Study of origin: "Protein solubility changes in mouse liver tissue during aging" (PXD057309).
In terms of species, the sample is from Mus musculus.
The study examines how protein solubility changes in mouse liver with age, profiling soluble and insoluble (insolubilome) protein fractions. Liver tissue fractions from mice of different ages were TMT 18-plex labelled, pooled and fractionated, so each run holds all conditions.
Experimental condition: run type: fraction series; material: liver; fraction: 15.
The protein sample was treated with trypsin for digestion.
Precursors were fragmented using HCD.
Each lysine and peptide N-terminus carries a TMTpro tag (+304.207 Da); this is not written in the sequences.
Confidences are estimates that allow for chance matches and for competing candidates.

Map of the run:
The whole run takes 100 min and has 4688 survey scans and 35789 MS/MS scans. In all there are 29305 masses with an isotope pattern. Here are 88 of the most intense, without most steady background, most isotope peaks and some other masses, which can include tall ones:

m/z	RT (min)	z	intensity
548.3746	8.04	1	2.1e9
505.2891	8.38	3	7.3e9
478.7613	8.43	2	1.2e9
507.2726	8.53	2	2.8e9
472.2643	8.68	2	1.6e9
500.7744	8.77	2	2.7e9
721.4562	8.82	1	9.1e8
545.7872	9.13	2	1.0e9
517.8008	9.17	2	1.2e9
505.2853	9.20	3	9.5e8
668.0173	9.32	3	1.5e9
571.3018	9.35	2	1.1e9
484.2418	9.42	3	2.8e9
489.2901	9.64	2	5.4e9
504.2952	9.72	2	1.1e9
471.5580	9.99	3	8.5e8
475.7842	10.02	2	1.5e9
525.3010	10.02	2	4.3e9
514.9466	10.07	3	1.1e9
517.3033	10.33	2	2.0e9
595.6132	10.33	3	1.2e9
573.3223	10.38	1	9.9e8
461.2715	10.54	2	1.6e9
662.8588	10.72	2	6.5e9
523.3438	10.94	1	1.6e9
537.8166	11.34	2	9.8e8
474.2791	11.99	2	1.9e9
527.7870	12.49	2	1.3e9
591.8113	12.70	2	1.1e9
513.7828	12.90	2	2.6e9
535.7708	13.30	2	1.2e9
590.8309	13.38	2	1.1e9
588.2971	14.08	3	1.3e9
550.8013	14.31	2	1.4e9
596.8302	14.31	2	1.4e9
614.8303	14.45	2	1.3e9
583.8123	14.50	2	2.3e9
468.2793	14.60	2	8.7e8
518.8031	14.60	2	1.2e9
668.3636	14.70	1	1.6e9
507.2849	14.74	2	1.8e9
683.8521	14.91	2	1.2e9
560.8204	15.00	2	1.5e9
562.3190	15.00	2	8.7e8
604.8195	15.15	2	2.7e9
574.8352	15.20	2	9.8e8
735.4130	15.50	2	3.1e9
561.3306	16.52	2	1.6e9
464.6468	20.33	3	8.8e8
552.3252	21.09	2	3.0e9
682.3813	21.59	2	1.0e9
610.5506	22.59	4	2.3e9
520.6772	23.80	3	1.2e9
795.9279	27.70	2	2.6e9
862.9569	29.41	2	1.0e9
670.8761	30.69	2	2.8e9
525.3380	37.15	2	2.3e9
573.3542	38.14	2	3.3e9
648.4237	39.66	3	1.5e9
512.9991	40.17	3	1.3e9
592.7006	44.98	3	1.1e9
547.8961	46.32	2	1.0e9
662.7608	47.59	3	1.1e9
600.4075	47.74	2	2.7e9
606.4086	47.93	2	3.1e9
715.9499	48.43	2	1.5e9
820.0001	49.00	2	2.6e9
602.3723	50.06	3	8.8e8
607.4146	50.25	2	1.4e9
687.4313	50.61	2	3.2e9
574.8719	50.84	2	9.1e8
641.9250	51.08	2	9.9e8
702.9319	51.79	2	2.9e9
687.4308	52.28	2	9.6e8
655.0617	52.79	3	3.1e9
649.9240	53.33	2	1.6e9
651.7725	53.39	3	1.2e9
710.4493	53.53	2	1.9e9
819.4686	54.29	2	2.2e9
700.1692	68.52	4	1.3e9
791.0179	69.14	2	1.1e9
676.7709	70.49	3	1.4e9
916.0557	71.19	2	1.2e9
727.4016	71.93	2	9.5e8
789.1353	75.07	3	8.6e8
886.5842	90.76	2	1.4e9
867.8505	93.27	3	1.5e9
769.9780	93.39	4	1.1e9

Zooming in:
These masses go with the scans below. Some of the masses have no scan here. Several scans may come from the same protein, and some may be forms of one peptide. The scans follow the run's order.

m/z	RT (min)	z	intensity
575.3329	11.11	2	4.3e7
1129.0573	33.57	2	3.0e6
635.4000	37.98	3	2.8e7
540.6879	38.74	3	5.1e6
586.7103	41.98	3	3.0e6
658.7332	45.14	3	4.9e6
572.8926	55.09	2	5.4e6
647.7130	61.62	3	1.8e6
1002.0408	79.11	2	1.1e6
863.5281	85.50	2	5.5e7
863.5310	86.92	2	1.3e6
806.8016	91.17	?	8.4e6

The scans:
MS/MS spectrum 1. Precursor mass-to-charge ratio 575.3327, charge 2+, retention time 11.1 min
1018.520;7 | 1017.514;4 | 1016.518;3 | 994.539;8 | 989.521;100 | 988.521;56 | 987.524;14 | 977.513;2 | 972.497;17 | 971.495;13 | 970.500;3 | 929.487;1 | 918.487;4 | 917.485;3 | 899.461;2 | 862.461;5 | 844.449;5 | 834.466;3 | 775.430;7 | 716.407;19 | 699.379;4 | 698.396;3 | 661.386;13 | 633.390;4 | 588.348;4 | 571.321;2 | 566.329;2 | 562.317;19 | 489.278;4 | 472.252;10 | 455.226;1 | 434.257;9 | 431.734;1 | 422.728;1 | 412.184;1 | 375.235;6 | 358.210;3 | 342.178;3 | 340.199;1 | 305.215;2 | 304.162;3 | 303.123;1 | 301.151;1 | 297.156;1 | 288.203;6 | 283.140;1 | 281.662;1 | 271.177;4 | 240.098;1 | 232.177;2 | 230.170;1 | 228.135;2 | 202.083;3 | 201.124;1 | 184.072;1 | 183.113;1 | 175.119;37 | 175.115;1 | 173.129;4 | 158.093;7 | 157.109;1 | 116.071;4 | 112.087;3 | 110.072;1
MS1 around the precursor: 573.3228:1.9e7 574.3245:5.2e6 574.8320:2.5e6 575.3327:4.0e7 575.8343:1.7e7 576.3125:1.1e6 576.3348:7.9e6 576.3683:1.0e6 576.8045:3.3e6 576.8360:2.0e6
Peak labels: immonium R-NH3 = 112.09; y1-H2O = 157.11; y1-NH3 = 158.09; y1 = 175.12; y2-NH3 = 271.18; int VNS-H2O = 283.14; y2 = 288.20; int VNS = 301.15; intact tag = 305.22; int QVN = 342.18; y3-NH3 = 358.21; y3 = 375.24; b1 = 434.26; y4-NH3 = 472.25; y4 = 489.28; b2 = 562.32; precursor-H2O++ = 566.33; y5-NH3 = 571.32; y5 = 588.35; a3 = 633.39; b3 = 661.39; y6-H2O = 698.40; y6-NH3 = 699.38; y6 = 716.41; b4 = 775.43; a5 = 834.47; b5-H2O = 844.45; b5 = 862.46
Interpretation: EQVNSIR (very likely); EQVNSLR (long shot)
The sequence fits with Ile and with Leu.

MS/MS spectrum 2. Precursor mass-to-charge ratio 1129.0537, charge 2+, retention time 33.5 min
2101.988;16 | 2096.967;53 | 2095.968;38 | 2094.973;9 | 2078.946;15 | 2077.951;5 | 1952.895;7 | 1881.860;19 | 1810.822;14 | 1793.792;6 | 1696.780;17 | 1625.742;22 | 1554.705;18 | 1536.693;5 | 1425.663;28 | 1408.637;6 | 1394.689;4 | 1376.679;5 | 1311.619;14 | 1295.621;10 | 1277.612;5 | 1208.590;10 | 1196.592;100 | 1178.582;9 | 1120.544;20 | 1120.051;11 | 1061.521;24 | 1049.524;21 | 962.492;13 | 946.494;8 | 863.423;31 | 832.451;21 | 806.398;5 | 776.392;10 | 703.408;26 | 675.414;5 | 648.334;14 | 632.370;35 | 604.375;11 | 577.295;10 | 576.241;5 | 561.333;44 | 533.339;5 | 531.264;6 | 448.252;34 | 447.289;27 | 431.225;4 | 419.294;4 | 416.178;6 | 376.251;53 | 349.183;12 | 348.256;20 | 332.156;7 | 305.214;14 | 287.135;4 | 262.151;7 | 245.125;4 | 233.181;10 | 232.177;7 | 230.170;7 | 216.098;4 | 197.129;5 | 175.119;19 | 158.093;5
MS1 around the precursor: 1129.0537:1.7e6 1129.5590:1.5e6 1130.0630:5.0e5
Peak labels: y1-NH3 = 158.09; y1 = 175.12; int SQ = 216.10; y2-NH3 = 245.13; y2 = 262.15; int SQA = 287.14; intact tag = 305.21; y3-NH3 = 332.16; a1 = 348.26; y3 = 349.18; b1 = 376.25; int SQAE = 416.18; a2 = 419.29; y4-NH3 = 431.23; b2 = 447.29; y4 = 448.25; a3 = 533.34; b3 = 561.33; y5 = 577.30; a4 = 604.38; b4 = 632.37; y6 = 648.33; a5 = 675.41; b5 = 703.41; y7 = 776.39; b6 = 832.45; y8 = 863.42; b7 = 946.49; y9 = 962.49; y10 = 1049.52; b8 = 1061.52; precursor-H2O++ = 1120.05; precursor-NH3++ = 1120.54; y11-H2O = 1178.58; y11 = 1196.59; b9 = 1208.59; b10-H2O = 1277.61; b10 = 1295.62; y12 = 1311.62; b11-H2O = 1376.68; b11 = 1394.69; y13-NH3 = 1408.64; y13 = 1425.66; y14-H2O = 1536.69; y14 = 1554.71; y15 = 1625.74; y16 = 1696.78; y17-NH3 = 1793.79; y17 = 1810.82; y18 = 1881.86
Interpretation: AANAAENDFSVSQAEVSSR (near certain)

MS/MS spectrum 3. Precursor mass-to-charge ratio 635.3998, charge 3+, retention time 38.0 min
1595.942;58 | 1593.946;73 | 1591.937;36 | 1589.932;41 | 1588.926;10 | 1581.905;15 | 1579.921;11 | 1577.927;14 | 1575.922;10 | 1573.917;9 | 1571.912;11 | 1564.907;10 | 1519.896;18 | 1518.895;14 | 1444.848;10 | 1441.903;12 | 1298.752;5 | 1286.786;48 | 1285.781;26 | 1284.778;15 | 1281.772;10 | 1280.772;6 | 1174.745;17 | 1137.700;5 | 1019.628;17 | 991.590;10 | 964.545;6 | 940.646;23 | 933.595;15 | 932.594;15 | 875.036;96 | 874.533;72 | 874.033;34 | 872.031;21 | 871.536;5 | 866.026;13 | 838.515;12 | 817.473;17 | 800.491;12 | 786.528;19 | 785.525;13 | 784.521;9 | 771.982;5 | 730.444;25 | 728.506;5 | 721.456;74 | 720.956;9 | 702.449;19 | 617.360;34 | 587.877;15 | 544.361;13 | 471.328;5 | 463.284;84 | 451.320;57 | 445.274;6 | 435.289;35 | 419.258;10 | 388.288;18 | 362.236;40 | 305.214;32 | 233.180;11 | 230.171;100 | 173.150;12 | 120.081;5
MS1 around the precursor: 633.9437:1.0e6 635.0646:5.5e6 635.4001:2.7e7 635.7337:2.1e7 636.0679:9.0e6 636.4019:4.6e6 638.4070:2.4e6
Peak labels: immonium F = 120.08; intact tag = 305.21; b1 = 362.24; a2 = 435.29; b2-H2O = 445.27; y1 = 451.32; b2 = 463.28; y4++ = 544.36; y5++ = 587.88; b4 = 617.36; a5 = 702.45; y8++ = 721.46; b5 = 730.44; y9++ = 771.98; b6 = 817.47; y3 = 940.65; b7 = 964.55; y5 = 1174.75; y8 = 1441.90
Interpretation: GTPGLSFGKK (near certain)

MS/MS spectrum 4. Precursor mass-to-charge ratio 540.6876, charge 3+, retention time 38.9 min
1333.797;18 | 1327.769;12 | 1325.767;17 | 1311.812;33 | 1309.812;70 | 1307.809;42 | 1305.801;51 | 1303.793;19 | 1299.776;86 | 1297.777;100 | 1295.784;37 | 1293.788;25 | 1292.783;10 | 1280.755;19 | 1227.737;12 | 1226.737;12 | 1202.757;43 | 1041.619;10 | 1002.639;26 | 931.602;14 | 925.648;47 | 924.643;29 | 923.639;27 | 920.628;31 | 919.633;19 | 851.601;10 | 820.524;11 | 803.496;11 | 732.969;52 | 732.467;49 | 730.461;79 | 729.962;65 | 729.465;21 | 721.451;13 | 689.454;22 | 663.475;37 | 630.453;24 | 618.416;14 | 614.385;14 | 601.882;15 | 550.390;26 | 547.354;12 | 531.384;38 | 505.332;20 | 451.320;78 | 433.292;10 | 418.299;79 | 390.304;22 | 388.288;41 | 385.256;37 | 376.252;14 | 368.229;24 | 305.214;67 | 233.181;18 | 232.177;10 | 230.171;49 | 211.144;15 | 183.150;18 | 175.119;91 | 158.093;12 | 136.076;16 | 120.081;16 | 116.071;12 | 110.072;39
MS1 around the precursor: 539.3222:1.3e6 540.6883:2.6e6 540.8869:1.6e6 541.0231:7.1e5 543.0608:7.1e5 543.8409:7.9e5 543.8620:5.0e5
Peak labels: y1-NH3 = 158.09; y1 = 175.12; intact tag = 305.21; y3-NH3 = 368.23; y3 = 385.26; a1 = 390.30; b1 = 418.30; b2 = 505.33; y8++ = 601.88; b3 = 618.42; b4 = 689.45; b5 = 803.50; y5 = 931.60; y6 = 1002.64; y8 = 1202.76
Interpretation: LSLANKPLR (near certain)

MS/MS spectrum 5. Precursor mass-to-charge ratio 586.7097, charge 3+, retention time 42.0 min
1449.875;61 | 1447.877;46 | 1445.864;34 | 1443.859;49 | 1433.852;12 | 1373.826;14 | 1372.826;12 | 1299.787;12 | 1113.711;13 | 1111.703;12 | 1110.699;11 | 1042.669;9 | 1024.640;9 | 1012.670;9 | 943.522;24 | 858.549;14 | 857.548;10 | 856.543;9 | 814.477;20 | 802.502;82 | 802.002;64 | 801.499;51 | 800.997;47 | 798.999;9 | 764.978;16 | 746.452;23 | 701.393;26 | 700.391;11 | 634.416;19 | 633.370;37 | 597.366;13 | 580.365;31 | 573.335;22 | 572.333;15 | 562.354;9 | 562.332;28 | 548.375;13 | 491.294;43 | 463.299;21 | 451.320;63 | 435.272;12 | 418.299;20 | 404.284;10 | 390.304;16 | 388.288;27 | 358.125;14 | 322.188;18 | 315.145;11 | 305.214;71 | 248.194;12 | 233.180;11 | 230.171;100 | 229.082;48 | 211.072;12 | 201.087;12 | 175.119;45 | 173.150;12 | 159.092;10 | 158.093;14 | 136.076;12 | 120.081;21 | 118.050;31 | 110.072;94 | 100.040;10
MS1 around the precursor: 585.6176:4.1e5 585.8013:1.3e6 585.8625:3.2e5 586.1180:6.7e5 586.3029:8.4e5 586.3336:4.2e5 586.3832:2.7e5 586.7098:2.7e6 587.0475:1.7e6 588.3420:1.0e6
Peak labels: immonium W = 159.09; intact tag = 305.21; y1 = 451.32; a1 = 463.30; b1 = 491.29; b2 = 562.33; y2-H2O = 562.35; y2 = 580.37; b3 = 633.37; y6++ = 634.42; b4 = 746.45; y3 = 1012.67
Interpretation: WAALKEK (near certain)

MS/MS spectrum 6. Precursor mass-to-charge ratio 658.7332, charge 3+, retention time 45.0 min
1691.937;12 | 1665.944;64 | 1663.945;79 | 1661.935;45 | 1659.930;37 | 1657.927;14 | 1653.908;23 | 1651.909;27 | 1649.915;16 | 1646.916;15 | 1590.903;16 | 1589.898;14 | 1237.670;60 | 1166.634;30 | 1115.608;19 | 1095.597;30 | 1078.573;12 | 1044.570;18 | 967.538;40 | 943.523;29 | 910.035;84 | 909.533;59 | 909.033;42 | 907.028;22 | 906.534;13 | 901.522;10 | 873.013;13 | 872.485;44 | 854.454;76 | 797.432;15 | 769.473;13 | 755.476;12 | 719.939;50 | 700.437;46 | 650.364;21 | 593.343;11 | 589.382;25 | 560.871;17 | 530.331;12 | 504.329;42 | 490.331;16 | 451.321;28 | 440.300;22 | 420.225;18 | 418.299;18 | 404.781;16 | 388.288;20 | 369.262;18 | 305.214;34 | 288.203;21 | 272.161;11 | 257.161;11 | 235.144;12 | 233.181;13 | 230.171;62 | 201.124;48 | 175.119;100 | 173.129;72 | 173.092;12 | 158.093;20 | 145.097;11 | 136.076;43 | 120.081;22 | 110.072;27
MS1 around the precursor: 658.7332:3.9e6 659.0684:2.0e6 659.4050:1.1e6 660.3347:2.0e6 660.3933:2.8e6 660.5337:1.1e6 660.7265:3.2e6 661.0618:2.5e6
Peak labels: immonium F = 120.08; immonium Y = 136.08; y1-NH3 = 158.09; y1 = 175.12; y2-NH3 = 257.16; intact tag = 305.21; b1++ = 369.26; b2++ = 404.78; y3-NH3 = 420.23; b3++ = 440.30; b4++ = 504.33; b5++ = 560.87; b6++ = 589.38; y5 = 593.34; y6 = 650.36; b9++ = 719.94; b10++ = 769.47; y7 = 797.43; y8 = 854.45; y9 = 967.54; y10-NH3 = 1078.57; y10 = 1095.60; y11 = 1166.63; y12 = 1237.67
Interpretation: KAAQLGFGGVYVR (near certain)

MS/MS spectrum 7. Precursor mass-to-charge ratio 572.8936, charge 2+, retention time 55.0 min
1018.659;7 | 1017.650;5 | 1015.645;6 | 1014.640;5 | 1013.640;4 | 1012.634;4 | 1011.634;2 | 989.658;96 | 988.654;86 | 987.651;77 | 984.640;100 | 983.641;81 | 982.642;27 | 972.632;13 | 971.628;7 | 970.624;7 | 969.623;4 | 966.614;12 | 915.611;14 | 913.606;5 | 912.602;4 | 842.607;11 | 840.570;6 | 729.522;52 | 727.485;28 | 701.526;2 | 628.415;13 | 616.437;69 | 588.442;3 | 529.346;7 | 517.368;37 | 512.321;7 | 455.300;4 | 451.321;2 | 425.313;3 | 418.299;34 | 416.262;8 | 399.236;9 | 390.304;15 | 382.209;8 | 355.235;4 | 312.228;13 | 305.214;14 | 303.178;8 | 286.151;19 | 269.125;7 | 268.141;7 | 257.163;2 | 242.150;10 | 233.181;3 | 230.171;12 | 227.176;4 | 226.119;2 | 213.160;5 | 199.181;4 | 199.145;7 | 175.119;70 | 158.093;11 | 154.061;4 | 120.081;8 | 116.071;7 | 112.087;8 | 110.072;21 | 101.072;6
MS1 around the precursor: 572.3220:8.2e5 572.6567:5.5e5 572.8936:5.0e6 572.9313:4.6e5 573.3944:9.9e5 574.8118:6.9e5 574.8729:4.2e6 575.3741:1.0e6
Peak labels: immonium Q = 101.07; immonium R-NH3 = 112.09; y1-NH3 = 158.09; y1 = 175.12; y2-NH3 = 286.15; y2 = 303.18; intact tag = 305.21; int VVL = 312.23; int LLQ = 355.24; a1 = 390.30; y3-NH3 = 399.24; y3 = 416.26; b1 = 418.30; int VVLL = 425.31; y4-NH3 = 512.32; b2 = 517.37; y4 = 529.35; a3 = 588.44; b3 = 616.44; y5 = 628.42; a4 = 701.53; y6 = 727.49; b4 = 729.52; b5 = 842.61
Interpretation: IVVLLQR (likely); LVVLLQR (long shot)
The sequence fits with Ile and with Leu.

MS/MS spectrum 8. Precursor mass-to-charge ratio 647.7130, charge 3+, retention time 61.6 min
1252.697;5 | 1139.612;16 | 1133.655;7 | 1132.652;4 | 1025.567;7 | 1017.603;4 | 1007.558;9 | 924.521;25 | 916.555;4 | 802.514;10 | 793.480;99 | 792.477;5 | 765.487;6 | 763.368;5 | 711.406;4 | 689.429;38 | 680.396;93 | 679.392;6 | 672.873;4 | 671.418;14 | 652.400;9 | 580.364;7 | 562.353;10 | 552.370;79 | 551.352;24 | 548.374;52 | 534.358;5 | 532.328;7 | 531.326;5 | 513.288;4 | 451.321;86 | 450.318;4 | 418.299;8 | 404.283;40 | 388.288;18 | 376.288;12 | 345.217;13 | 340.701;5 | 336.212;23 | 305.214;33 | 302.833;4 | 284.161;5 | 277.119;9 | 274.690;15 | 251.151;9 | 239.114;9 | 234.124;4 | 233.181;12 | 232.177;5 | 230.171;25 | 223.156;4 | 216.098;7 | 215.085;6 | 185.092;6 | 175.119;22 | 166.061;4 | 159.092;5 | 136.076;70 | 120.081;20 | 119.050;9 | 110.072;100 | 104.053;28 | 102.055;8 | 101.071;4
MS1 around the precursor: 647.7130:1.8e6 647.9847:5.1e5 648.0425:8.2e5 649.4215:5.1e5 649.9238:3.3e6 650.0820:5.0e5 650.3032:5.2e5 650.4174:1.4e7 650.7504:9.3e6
Peak labels: immonium E = 102.06; immonium M = 104.05; immonium H = 110.07; immonium F = 120.08; int TN = 216.10; int LH-CO = 223.16; int HT = 239.11; int LH = 251.15; int FE = 277.12; intact tag = 305.21; y3-H2O++ = 336.21; y3++ = 345.22; a1 = 376.29; b1 = 404.28; y1 = 451.32; y10+++ = 513.29; y2-H2O = 534.36; b2 = 551.35; y2 = 552.37; a3 = 652.40; y3-H2O = 671.42; b3 = 680.40; y3 = 689.43; a4 = 765.49; b4 = 793.48; y4 = 802.51; y5 = 916.56; b5 = 924.52; b6-H2O = 1007.56; y6 = 1017.60; b6 = 1025.57; b7 = 1139.61; b8 = 1252.70
Interpretation: VFELMTNLHTK (near certain)

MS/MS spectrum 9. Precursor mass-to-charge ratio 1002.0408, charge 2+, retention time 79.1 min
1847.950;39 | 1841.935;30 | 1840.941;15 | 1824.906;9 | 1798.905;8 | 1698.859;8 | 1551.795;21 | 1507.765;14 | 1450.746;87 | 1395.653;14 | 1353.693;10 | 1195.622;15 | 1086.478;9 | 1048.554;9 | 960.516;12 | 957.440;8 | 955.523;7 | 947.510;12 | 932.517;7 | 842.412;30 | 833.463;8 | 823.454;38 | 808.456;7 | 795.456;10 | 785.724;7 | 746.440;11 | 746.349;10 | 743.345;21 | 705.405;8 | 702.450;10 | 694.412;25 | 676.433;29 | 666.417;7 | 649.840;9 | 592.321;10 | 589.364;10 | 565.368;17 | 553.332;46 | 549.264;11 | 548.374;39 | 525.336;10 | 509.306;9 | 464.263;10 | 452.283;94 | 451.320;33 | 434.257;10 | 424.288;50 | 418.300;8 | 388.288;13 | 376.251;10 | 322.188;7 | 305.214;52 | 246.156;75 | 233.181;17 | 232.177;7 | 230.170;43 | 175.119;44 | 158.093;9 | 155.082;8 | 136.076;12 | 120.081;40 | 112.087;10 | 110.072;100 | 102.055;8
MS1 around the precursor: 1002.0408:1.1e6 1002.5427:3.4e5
Peak labels: immonium R-NH3 = 112.09; immonium F = 120.08; y1-NH3 = 158.09; y1 = 175.12; intact tag = 305.21; y2 = 322.19; a1 = 424.29; b1 = 452.28; y4 = 464.26; a2 = 525.34; b2 = 553.33; y5 = 592.32; y6 = 705.41; b5 = 808.46; y7 = 833.46; y8 = 947.51; b6 = 955.52; y9 = 1048.55; y10 = 1195.62; y12 = 1353.69; y13 = 1450.75; y14 = 1551.80
Interpretation: FTPGTFTNQIQAAFR (near certain)

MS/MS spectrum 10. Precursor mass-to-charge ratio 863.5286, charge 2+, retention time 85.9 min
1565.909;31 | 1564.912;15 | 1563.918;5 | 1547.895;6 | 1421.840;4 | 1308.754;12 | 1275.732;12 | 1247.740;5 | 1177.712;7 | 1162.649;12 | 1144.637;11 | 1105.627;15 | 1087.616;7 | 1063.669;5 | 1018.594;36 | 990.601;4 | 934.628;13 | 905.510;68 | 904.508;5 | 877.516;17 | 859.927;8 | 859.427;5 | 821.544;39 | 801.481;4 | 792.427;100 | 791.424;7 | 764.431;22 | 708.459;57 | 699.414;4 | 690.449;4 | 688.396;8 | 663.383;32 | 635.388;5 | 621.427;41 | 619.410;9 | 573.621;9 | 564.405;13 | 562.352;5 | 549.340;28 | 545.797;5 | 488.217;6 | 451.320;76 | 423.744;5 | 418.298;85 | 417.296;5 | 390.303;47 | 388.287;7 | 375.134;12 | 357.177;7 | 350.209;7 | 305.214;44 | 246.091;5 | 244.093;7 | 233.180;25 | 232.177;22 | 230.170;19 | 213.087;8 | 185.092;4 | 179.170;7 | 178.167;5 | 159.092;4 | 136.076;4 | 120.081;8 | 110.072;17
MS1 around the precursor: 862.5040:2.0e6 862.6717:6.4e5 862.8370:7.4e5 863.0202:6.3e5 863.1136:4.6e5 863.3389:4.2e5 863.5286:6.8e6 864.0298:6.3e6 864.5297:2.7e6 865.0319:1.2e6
Peak labels: int NE = 244.09; int MN = 246.09; intact tag = 305.21; int NEI = 357.18; int MNE = 375.13; a1 = 390.30; b1 = 418.30; y1 = 451.32; int MNEI = 488.22; b2 = 549.34; y2 = 564.41; y3 = 621.43; a3 = 635.39; b3 = 663.38; y4-H2O = 690.45; y4 = 708.46; a4 = 764.43; b4 = 792.43; y5 = 821.54; a5 = 877.52; b5 = 905.51; y6 = 934.63; a6 = 990.60; b6 = 1018.59; y7 = 1063.67; b7-H2O = 1087.62; b7 = 1105.63; b8-H2O = 1144.64; b8 = 1162.65; y8 = 1177.71; a9 = 1247.74; b9 = 1275.73; y9 = 1308.75
Interpretation: IMNEILSGIK (near certain)

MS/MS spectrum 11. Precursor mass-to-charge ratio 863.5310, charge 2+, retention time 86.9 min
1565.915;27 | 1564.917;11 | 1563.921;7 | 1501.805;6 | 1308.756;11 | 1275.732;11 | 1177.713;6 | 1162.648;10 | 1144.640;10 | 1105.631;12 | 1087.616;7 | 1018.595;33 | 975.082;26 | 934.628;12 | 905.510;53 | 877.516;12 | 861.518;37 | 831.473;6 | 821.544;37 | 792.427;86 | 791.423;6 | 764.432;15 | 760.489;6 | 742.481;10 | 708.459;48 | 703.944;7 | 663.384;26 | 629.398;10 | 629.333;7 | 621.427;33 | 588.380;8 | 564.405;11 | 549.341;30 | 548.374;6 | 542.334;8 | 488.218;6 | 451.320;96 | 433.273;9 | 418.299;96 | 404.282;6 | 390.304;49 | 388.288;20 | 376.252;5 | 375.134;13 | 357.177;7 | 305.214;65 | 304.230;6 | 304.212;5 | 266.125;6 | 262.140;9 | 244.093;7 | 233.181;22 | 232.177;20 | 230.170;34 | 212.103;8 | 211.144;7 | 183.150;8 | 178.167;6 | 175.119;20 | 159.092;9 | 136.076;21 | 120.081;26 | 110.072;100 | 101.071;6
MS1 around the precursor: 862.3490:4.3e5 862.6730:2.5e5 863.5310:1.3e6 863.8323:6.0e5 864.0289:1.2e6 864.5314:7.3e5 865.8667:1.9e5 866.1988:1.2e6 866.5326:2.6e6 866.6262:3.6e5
The same precursor as scan 10. Shared peaks include that scan's y1, y2, y3, y4, y5, y6, y8 and y9.
Peak labels: int NE = 244.09; intact tag = 305.21; int NEI = 357.18; int MNE = 375.13; a1 = 390.30; b1 = 418.30; y1 = 451.32; int MNEI = 488.22; b2 = 549.34; y2 = 564.41; y3 = 621.43; b3 = 663.38; y4 = 708.46; a4 = 764.43; b4 = 792.43; y5 = 821.54; a5 = 877.52; b5 = 905.51; y6 = 934.63; b6 = 1018.60; b7-H2O = 1087.62; b7 = 1105.63; b8-H2O = 1144.64; b8 = 1162.65; y8 = 1177.71; b9 = 1275.73; y9 = 1308.76
Interpretation: IMNEILSGIK (near certain)

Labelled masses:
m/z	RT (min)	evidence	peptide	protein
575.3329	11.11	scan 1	EQVNSIR	Abcc2 (or a close relative)
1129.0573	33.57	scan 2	AANAAENDFSVSQAEVSSR	Abcf1
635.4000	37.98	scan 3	GTPGLSFGKK	Acad8
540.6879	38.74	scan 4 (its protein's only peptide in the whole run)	LSLANKPLR	Kdm2b (rests on one peptide)
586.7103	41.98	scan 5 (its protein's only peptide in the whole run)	WAALKEK	Inf2 (rests on one peptide)
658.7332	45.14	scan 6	KAAQLGFGGVYVR	Acad8
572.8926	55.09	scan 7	IVVLLQR (I or L uncertain)	Psme1
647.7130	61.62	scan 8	VFELMTNLHTK	Psme1
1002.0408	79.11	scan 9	FTPGTFTNQIQAAFR	Rpsa
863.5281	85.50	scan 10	IMNEILSGIK	Abcc2
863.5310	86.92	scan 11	IMNEILSGIK	Abcc2
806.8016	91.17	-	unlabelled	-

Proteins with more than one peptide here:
- Scans 1, 10 and 11: 2 peptides of ATP-binding cassette sub-family C member 2 (Abcc2, Q8VI47). These scans cover residues 499-508 and 521-527 of its 1543 residues. 1 of the peptides could also come from a close relative.
- Scans 3 and 6: 2 peptides of Isobutyryl-CoA dehydrogenase, mitochondrial (Acad8, Q9D7B6). These scans cover residues 78-90 and 221-230 of its 413 residues.
- Scans 7 and 8: 2 peptides of Proteasome activator complex subunit 1 (Psme1, P97371). These scans cover residues 110-116 and 156-166 of its 249 residues.